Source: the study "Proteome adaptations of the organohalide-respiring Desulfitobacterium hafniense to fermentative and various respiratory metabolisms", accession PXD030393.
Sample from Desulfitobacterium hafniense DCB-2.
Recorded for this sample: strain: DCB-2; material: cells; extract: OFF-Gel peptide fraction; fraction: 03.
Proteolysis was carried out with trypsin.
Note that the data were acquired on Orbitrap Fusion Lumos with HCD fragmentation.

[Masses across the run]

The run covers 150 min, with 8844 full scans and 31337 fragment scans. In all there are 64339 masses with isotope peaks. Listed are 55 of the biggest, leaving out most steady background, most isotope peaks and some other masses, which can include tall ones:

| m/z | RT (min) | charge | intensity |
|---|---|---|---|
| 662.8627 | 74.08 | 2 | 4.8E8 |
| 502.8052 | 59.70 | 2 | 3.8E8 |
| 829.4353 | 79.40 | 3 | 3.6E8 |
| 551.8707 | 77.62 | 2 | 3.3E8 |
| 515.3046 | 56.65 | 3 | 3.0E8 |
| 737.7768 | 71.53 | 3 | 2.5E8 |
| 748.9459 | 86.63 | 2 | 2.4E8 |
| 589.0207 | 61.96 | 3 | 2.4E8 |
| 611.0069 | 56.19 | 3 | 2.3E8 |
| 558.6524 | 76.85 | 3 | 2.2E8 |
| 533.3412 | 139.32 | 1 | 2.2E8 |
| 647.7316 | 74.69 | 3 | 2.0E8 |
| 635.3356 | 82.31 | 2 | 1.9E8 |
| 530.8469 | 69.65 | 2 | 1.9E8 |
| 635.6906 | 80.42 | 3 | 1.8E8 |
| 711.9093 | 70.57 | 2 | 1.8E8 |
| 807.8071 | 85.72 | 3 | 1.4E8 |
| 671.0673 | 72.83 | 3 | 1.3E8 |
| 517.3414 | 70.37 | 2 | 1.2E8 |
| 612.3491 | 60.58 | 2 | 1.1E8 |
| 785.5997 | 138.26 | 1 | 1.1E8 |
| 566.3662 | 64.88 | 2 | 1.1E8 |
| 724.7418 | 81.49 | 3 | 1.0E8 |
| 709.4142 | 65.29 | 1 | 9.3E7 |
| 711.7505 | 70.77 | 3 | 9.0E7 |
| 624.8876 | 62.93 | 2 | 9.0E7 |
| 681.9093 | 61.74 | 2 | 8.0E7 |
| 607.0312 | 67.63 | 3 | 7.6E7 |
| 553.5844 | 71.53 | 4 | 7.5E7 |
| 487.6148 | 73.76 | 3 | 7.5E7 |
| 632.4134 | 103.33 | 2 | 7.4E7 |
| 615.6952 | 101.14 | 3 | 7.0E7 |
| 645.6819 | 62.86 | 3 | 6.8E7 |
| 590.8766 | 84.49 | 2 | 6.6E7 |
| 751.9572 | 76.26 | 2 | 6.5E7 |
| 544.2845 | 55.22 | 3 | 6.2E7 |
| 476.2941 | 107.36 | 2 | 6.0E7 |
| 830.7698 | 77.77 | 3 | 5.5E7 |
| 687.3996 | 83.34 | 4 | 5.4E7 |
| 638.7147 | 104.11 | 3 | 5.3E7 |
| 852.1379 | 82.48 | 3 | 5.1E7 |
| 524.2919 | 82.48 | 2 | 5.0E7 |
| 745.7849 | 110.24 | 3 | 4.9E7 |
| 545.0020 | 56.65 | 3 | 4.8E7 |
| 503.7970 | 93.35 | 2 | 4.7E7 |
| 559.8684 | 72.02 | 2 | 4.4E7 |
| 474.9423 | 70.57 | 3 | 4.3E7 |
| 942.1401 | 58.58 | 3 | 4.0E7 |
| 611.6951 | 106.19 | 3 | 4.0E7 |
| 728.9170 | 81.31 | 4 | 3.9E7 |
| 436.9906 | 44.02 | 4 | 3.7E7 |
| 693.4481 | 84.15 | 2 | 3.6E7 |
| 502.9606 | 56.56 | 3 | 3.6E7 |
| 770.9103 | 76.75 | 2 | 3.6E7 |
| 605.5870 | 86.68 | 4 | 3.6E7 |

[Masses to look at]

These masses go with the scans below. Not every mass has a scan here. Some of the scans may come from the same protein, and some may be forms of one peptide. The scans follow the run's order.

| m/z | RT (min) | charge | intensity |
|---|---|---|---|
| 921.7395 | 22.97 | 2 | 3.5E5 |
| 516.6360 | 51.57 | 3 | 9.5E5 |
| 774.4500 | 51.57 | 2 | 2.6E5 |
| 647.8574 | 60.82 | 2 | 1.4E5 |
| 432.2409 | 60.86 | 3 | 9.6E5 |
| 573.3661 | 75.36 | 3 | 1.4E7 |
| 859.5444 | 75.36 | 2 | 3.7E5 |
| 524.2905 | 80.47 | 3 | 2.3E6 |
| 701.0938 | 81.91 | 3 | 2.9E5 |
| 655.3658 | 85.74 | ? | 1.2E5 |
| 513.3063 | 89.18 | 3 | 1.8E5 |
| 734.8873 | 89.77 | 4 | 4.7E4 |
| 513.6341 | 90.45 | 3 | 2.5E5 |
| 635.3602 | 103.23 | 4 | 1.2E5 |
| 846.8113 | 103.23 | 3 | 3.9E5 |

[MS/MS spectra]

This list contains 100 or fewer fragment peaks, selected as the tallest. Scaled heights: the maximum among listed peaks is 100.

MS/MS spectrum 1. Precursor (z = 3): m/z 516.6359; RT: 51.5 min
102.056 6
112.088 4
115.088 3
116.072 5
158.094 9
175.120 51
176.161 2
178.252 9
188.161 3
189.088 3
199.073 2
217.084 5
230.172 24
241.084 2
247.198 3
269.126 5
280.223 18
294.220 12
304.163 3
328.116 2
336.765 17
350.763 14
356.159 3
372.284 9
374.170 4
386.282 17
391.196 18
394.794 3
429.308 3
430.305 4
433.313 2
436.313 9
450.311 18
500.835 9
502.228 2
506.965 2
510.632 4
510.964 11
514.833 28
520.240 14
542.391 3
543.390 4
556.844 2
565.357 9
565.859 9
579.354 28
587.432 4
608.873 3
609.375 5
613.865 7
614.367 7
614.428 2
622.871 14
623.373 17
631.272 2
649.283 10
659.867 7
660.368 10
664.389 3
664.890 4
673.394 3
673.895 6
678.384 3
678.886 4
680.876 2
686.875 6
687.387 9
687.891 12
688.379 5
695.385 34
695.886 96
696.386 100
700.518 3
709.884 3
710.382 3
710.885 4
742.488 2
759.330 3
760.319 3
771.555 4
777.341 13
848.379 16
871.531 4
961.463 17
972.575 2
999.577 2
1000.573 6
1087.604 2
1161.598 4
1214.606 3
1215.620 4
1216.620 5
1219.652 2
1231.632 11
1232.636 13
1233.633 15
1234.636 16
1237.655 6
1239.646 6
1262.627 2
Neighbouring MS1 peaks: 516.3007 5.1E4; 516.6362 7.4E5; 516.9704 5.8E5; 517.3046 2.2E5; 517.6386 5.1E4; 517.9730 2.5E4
Marked peaks:
175.120 y1
304.163 y2
391.196 y3
520.240 y4
649.283 y5
777.341 y6
848.379 y7
961.463 y8
587.432 b1
294.220 b1 2+
700.518 b2
350.763 b2 2+
771.555 b3
386.282 b3 2+
450.311 b4 2+
514.833 b5 2+
579.354 b6 2+
622.871 b7 2+
687.387 b8 2+
158.094 y1-NH3
374.170 y3-NH3
502.228 y4-H2O
631.272 y5-H2O
759.330 y6-H2O
760.319 y6-NH3
613.865 b7-H2O 2+
678.384 b8-H2O 2+
678.886 b8-NH3 2+
510.632 precursor-H2O 3+
510.964 precursor-NH3 3+
102.056 E immonium
112.088 R-NH3 immonium
230.172 cleaved tag
614.367 b7-H2O 2+ iso1
623.373 b7 2+ iso1
687.891 b8 2+ iso1
Top hit: (tmt)-K(tmt)LAQEESER
Probability: 99%
Source protein: ATPase AAA-2 domain protein (Dhaf_0389, B8G1T3)

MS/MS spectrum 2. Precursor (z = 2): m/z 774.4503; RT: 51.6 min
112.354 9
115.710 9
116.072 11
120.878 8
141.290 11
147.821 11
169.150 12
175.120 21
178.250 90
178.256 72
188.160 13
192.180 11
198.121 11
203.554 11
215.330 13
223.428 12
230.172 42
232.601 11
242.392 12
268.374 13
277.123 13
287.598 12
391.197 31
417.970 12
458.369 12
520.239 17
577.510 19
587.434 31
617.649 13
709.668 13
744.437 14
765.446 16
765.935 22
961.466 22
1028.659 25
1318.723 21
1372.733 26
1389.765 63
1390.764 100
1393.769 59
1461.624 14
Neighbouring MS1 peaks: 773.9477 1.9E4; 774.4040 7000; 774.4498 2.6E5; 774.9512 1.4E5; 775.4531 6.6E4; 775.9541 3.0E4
Same neutral mass as scan 1, at another charge and at about the same time. Shared peaks include that scan's b1, y1, y3, y4 and y8.
Marked peaks:
175.120 y1
391.197 y3
520.239 y4
961.466 y8
587.434 b1
1028.659 b5
765.446 precursor-H2O 2+
765.935 precursor-NH3 2+
230.172 cleaved tag
Top hit: (tmt)-K(tmt)LAQEESER
Probability: 95%
Source protein: ATPase AAA-2 domain protein (Dhaf_0389, B8G1T3)

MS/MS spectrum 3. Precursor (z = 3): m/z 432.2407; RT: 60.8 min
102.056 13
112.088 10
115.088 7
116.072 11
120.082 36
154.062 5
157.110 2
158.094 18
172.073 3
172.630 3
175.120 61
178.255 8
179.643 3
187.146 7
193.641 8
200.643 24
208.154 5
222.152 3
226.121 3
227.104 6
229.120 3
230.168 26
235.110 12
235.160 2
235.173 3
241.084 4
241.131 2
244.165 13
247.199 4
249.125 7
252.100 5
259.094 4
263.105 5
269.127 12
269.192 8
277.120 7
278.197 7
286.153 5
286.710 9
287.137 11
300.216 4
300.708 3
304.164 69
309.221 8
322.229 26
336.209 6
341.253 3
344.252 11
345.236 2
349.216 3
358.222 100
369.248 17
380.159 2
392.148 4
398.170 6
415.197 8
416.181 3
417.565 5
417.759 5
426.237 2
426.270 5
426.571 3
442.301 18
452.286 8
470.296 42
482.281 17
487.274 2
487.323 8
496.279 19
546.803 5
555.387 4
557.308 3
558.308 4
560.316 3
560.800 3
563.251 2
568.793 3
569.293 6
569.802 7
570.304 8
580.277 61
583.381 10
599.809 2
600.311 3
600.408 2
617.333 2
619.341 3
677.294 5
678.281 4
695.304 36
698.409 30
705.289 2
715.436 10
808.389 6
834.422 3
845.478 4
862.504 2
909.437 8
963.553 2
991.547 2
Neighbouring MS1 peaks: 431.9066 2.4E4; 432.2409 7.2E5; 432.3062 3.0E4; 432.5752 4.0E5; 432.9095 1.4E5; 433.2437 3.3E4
Marked peaks:
175.120 y1
304.164 y2
580.277 y4
695.304 y5
808.389 y6
909.437 y7
193.641 b1 2+
487.323 b2
244.165 b2 2+
600.408 b3
300.708 b3 2+
715.436 b4
358.222 b4 2+
862.504 b5
991.547 b6
496.279 b6 2+
560.800 b7 2+
157.110 y1-H2O
158.094 y1-NH3
286.153 y2-H2O
287.137 y2-NH3
415.197 y3-H2O
416.181 y3-NH3
563.251 y4-NH3
677.294 y5-H2O
678.281 y5-NH3
470.296 b2-NH3
235.160 b2-H2O 2+
583.381 b3-NH3
698.409 b4-NH3
349.216 b4-H2O 2+
845.478 b5-NH3
487.274 b6-H2O 2+
963.553 a6
426.237 precursor-H2O 3+
229.120 ID internal
235.110 DF-CO internal
241.084 EE-H2O internal
249.125 FE-CO internal
259.094 EE internal
263.105 DF internal
277.120 FE internal
392.148 DFE internal
102.056 E immonium
112.088 R-NH3 immonium
120.082 F immonium
426.571 precursor-H2O 3+ iso1
Top hit: (tmt)-RTIDFEER
Probability: 99%
Source protein: Mycofactocin maturase MftC (Dhaf_3352, B8G2M0)

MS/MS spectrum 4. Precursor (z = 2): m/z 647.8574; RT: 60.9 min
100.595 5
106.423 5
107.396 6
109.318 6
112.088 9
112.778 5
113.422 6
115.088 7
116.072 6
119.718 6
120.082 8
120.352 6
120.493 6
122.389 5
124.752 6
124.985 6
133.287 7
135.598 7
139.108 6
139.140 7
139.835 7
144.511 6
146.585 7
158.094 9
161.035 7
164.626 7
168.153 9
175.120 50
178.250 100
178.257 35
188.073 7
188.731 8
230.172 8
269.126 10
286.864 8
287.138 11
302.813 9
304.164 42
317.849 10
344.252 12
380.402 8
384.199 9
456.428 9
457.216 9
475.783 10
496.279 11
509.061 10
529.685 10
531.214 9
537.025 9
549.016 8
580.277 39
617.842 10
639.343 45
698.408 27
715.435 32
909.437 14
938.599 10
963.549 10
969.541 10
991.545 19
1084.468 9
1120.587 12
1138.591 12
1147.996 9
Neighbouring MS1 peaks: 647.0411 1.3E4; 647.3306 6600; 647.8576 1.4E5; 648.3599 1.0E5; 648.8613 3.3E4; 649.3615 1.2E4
The same neutral mass as scan 3, at another charge and at about the same time. Recurring here: scan 3's b4, b6, b6 2+, y1, y2, y4 and y7.
Marked peaks:
175.120 y1
304.164 y2
580.277 y4
909.437 y7
715.435 b4
991.545 b6
496.279 b6 2+
1120.587 b7
158.094 y1-NH3
287.138 y2-NH3
698.408 b4-NH3
963.549 a6
639.343 precursor-NH3 2+
112.088 R-NH3 immonium
120.082 F immonium
230.172 cleaved tag
Top hit: (tmt)-RTIDFEER
Probability: 85%
Runners-up: none of these 15%
Source protein: Mycofactocin maturase MftC (Dhaf_3352, B8G2M0)

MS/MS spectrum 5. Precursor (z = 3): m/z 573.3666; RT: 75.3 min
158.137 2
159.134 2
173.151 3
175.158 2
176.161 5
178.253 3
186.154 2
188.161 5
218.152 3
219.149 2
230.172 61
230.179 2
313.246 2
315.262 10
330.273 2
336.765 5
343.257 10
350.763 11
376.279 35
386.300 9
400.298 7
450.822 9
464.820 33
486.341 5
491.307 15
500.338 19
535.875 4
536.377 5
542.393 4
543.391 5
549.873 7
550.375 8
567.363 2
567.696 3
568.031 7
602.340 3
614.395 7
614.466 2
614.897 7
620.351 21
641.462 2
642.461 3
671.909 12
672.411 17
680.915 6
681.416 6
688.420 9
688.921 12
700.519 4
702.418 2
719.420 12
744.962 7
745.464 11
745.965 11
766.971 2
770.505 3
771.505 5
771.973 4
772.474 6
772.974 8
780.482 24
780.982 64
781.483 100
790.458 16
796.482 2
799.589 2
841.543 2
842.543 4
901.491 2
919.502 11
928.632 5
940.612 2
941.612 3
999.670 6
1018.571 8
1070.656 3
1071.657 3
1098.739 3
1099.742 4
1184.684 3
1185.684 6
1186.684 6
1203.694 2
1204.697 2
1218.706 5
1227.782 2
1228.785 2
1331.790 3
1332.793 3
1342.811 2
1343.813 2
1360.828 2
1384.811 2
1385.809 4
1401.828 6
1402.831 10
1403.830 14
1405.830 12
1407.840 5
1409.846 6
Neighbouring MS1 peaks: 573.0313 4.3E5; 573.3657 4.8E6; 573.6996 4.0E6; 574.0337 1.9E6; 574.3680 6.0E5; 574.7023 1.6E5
Marked peaks:
376.279 y1
491.307 y2
620.351 y3
719.420 y4
790.458 y5
919.502 y6
1018.571 y7
688.420 y8 2+
343.257 b1
700.519 b2
350.763 b2 2+
799.589 b3
400.298 b3 2+
928.632 b4
464.820 b4 2+
999.670 b5
500.338 b5 2+
1098.739 b6
549.873 b6 2+
1227.782 b7
614.395 b7 2+
1342.811 b8
671.909 b8 2+
602.340 y3-H2O
901.491 y6-H2O
315.262 a1
567.363 precursor-H2O 3+
230.172 cleaved tag
550.375 b6 2+ iso1
567.696 precursor-H2O 3+ iso1
614.897 b7 2+ iso1
672.411 b8 2+ iso1
688.921 y8 2+ iso1
1099.742 b6 iso1
1228.785 b7 iso1
1343.813 b8 iso1
Top hit: (tmt)-IK(tmt)VEAVEDK(tmt)
Probability: 99%
Source protein: ATPase AAA-2 domain protein (Dhaf_0389, B8G1T3)

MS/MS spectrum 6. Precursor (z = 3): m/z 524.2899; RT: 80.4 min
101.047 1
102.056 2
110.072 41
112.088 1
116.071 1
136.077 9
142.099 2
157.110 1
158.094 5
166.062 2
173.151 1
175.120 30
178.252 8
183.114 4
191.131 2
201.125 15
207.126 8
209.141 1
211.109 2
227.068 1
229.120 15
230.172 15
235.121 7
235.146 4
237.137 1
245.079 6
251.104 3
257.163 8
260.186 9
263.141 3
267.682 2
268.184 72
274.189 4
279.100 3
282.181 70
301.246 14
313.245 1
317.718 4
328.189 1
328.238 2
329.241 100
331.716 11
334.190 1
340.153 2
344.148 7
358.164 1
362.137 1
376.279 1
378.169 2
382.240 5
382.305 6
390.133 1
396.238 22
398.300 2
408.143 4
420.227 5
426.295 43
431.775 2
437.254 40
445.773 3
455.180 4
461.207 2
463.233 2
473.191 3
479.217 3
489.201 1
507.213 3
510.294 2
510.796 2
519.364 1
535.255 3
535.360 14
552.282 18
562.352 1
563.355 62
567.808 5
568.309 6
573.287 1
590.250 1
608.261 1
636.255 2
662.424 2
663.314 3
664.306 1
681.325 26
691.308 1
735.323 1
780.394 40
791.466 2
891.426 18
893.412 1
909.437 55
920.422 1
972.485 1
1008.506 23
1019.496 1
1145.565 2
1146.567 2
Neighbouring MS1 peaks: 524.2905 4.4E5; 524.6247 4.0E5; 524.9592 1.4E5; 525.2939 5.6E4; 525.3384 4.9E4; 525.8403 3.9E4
Marked peaks:
175.120 y1
274.189 y2
437.254 y3
552.282 y4
681.325 y5
780.394 y6
909.437 y7
1008.506 y8
1145.565 y9
573.287 y9 2+
329.241 b1
426.295 b2
563.355 b3
282.181 b3 2+
662.424 b4
331.716 b4 2+
791.466 b5
396.238 b5 2+
445.773 b6 2+
510.294 b7 2+
567.808 b8 2+
157.110 y1-H2O
158.094 y1-NH3
257.163 y2-NH3
420.227 y3-NH3
535.255 y4-NH3
663.314 y5-H2O
891.426 y7-H2O
301.246 a1
398.300 a2
535.360 a3
201.125 VE-CO internal
207.126 PH-CO internal
209.141 HV-CO internal
211.109 VE-H2O internal
227.068 ED-H2O internal
229.120 VE internal
235.121 PH internal
235.146 YV-CO internal
237.137 HV internal
245.079 ED internal
251.104 DY-CO internal
263.141 YV internal
279.100 DY internal
328.189 VEV internal
334.190 PHV internal
340.153 EVE-H2O internal
344.148 VED internal
358.164 EVE internal
378.169 DYV internal
390.133 EDY-H2O internal
408.143 EDY internal
463.233 PHVE internal
473.191 EVED internal
507.213 VEDY internal
102.056 E immonium
110.072 H immonium
112.088 R-NH3 immonium
136.077 Y immonium
230.172 cleaved tag
510.796 b7 2+ iso1
568.309 b8 2+ iso1
1146.567 y9 iso1
Top hit: (tmt)-VPHVEVEDYVR
Probability: 99%
Source protein: Glycosyl transferase group 1 (Dhaf_4496, B8FWJ9)

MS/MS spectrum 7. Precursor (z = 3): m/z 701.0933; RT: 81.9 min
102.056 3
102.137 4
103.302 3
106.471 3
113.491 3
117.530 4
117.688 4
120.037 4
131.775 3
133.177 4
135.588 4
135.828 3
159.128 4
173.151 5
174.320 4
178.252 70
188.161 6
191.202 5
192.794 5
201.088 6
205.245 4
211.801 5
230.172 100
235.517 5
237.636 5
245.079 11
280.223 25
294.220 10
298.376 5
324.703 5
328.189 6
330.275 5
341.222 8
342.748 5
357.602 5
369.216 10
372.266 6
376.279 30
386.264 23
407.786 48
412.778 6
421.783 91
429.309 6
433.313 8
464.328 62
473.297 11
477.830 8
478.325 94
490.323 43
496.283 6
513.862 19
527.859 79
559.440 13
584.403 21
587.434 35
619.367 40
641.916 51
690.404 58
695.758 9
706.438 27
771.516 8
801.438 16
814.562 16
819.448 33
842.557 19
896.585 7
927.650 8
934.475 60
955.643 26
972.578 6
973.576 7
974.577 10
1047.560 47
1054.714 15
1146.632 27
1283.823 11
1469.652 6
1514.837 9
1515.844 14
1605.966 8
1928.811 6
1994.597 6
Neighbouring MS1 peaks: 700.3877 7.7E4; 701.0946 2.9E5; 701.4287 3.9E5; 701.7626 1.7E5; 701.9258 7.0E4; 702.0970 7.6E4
Marked peaks:
376.279 y1
490.323 y2
619.367 y3
690.404 y4
819.448 y5
934.475 y6
1047.560 y7
1146.632 y8
1514.837 y12
587.434 b1
294.220 b1 2+
342.748 b2 2+
771.516 b3
386.264 b3 2+
842.557 b4
421.783 b4 2+
955.643 b5
478.325 b5 2+
1054.714 b6
527.859 b6 2+
584.403 b7 2+
641.916 b8 2+
706.438 b9 2+
473.297 y2-NH3
801.438 y5-H2O
412.778 b4-H2O 2+
559.440 a1
814.562 a4
927.650 a5
201.088 EA internal
245.079 DE internal
328.189 VLD internal
369.216 PSAI internal
102.056 E immonium
230.172 cleaved tag
1515.844 y12 iso1
Top hit: (tmt)-K(tmt)PSAIVLDEAENK(tmt)
Probability: 99%
Source protein: 40-residue YVTN family beta-propeller repeat protein (Dhaf_3472, B8FQ29)

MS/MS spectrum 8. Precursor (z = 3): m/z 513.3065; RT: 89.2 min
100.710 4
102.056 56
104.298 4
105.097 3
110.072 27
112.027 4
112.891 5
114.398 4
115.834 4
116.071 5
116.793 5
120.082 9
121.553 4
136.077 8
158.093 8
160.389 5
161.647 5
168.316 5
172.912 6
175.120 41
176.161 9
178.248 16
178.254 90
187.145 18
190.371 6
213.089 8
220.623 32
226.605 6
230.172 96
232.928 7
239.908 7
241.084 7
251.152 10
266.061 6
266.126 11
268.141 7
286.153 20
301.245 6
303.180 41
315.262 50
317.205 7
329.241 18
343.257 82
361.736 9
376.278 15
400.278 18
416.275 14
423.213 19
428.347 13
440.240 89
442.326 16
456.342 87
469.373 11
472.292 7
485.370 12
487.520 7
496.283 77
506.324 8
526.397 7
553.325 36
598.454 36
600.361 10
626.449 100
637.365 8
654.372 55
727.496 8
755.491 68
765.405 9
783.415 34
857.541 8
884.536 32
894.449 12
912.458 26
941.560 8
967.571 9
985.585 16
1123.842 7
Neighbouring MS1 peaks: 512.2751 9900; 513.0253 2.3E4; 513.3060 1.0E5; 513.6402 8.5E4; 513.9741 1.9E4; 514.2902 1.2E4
Marked peaks:
175.120 y1
303.180 y2
440.240 y3
220.623 y3 2+
553.325 y4
654.372 y5
783.415 y6
912.458 y7
343.257 b1
456.342 b2
626.449 b4
755.491 b5
884.536 b6
985.585 b7
158.093 y1-NH3
286.153 y2-NH3
423.213 y3-NH3
765.405 y6-H2O
894.449 y7-H2O
967.571 b7-H2O
315.262 a1
428.347 a2
485.370 a3
598.454 a4
727.496 a5
251.152 LH internal
266.126 HQ internal
102.056 E immonium
110.072 H immonium
230.172 cleaved tag
Top hit: (tmt)-LLGLEETLHQR
Probability: 99%
Source protein: ATPase AAA-2 domain protein (Dhaf_0389, B8G1T3)

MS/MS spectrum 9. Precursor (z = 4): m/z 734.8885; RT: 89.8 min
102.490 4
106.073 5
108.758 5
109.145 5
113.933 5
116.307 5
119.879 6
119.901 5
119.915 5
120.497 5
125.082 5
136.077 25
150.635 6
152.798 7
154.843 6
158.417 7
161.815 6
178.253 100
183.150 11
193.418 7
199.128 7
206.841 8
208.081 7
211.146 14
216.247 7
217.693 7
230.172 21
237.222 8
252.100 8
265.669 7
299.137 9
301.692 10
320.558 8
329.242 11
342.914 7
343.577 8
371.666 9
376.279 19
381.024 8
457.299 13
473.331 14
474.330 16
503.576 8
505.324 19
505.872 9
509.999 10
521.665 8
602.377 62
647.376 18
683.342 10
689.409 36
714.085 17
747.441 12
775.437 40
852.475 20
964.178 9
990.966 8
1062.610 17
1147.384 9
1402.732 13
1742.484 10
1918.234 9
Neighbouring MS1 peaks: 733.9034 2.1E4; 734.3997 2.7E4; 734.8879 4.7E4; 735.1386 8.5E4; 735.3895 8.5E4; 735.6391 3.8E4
Marked peaks: no assignments
Top hit: no peptide assigned

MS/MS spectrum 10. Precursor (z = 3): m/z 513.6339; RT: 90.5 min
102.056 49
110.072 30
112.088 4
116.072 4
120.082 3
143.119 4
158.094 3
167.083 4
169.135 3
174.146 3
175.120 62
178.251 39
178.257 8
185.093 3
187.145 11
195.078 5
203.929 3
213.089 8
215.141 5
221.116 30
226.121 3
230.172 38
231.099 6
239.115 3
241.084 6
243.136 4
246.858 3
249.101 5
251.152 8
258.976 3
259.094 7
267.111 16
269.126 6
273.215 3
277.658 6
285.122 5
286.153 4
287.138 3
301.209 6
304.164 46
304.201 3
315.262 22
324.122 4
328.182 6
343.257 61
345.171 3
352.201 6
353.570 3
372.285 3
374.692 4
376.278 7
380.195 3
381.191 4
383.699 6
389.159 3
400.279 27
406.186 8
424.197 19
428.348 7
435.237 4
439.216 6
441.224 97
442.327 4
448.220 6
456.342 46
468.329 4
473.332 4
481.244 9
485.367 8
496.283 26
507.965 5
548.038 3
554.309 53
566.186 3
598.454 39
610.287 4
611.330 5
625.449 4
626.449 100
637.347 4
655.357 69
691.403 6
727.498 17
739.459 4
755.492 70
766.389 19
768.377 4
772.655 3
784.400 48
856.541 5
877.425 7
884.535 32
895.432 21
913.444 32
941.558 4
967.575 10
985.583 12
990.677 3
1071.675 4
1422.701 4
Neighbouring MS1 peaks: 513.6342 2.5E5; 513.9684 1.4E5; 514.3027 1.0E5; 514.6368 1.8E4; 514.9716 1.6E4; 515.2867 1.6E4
Relative to scan 8, this peptide measures about 0.98 Da heavier. Recurring here: scan 8's b1, b2, b4, b5, b6, b7 and y1. Moved by the same mass, divided by the ion's charge: that scan's y2 to 304.164, y3 to 441.224, y3 2+ to 221.116, y4 to 554.309, y5 to 655.357.
Marked peaks:
175.120 y1
304.164 y2
441.224 y3
221.116 y3 2+
554.309 y4
277.658 y4 2+
655.357 y5
328.182 y5 2+
784.400 y6
913.444 y7
343.257 b1
456.342 b2
626.449 b4
755.492 b5
884.535 b6
985.583 b7
158.094 y1-NH3
286.153 y2-H2O
287.138 y2-NH3
424.197 y3-NH3
637.347 y5-H2O
766.389 y6-H2O
383.699 y6-H2O 2+
895.432 y7-H2O
448.220 y7-H2O 2+
967.575 b7-H2O
315.262 a1
428.348 a2
485.367 a3
598.454 a4
727.498 a5
856.541 a6
187.145 TL-CO internal
213.089 ET-H2O internal
215.141 TL internal
231.099 ET internal
239.115 HQ(deam)-CO internal
241.084 EE-H2O internal
243.136 LE internal
251.152 LH internal
259.094 EE internal
267.111 HQ(deam) internal
352.201 TLH internal
380.195 LHQ(deam) internal
481.244 ETLH internal
102.056 E immonium
110.072 H immonium
112.088 R-NH3 immonium
230.172 cleaved tag
Top hit: (tmt)-LLGLEETLHQ(deam)R
Probability: 99%
Source protein: ATPase AAA-2 domain protein (Dhaf_0389, B8G1T3)

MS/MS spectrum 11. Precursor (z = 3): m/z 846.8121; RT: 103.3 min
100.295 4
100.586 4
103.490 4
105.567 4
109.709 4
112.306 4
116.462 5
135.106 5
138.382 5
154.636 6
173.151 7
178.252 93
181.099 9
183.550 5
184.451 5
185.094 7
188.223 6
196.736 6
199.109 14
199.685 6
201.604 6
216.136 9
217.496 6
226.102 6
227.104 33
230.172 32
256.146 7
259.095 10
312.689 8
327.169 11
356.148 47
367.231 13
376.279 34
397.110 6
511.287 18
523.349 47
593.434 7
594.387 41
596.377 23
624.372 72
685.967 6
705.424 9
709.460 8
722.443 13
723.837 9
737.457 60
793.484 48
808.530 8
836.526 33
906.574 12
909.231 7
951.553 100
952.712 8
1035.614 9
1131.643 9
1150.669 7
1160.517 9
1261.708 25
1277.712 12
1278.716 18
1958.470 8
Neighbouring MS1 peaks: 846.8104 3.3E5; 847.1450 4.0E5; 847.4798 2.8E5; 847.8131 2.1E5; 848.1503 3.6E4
Marked peaks:
376.279 y1
523.349 y2
594.387 y3
722.443 y4
793.484 y5
906.574 y6
1035.614 y7
1261.708 y9
367.231 b1
511.287 b3
256.146 b3 2+
624.372 b4
312.689 b4 2+
737.457 b5
836.526 b6
951.553 b7
1277.712 b10
705.424 y4-NH3
1131.643 b9-H2O
596.377 a4
709.460 a5
808.530 a6
181.099 PT-H2O internal
199.109 PT internal
227.104 PE internal
259.095 EE internal
327.169 PTQ internal
356.148 PEE internal
230.172 cleaved tag
1278.716 b10 iso1
Top hit: (tmt)-HSGLIVDPTQPEEIAQAFK(tmt)
Probability: 99%
Source protein: Glycosyl transferase group 1 (Dhaf_4496, B8FWJ9)

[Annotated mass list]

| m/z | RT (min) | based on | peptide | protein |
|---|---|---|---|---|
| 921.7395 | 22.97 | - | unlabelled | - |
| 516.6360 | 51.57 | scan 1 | (tmt)-K(tmt)LAQEESER | ATPase AAA-2 domain protein (B8G1T3) |
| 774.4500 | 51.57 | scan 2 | (tmt)-K(tmt)LAQEESER | ATPase AAA-2 domain protein (B8G1T3) |
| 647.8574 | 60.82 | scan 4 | (tmt)-RTIDFEER | Mycofactocin maturase MftC (B8G2M0) |
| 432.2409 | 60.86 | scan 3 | (tmt)-RTIDFEER | Mycofactocin maturase MftC (B8G2M0) |
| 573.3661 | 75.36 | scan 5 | (tmt)-IK(tmt)VEAVEDK(tmt) | ATPase AAA-2 domain protein (B8G1T3) |
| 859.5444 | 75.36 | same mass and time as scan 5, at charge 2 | (tmt)-IK(tmt)VEAVEDK(tmt) | ATPase AAA-2 domain protein (B8G1T3) |
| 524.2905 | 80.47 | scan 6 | (tmt)-VPHVEVEDYVR | Glycosyl transferase group 1 (B8FWJ9) |
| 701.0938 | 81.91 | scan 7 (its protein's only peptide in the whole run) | (tmt)-K(tmt)PSAIVLDEAENK(tmt) | 40-residue YVTN family beta-propeller repeat protein (B8FQ29) (rests on one peptide) |
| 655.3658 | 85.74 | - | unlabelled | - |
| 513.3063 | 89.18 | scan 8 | (tmt)-LLGLEETLHQR | ATPase AAA-2 domain protein (B8G1T3) |
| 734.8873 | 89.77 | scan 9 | unlabelled | - |
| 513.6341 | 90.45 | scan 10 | (tmt)-LLGLEETLHQ(deam)R | ATPase AAA-2 domain protein (B8G1T3) |
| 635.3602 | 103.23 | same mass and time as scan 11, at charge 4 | (tmt)-HSGLIVDPTQPEEIAQAFK(tmt) | Glycosyl transferase group 1 (B8FWJ9) |
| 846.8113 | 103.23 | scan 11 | (tmt)-HSGLIVDPTQPEEIAQAFK(tmt) | Glycosyl transferase group 1 (B8FWJ9) |

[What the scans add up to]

- Scans 1, 2, 5, 8 and 10: 3 peptides of ATPase AAA-2 domain protein (Dhaf_0389, B8G1T3). These scans cover residues 498-517 and 800-808 of its 826 residues.
- Scans 6 and 11: 2 peptides of Glycosyl transferase group 1 (Dhaf_4496, B8FWJ9). These scans cover residues 253-263 and 312-330 of its 374 residues.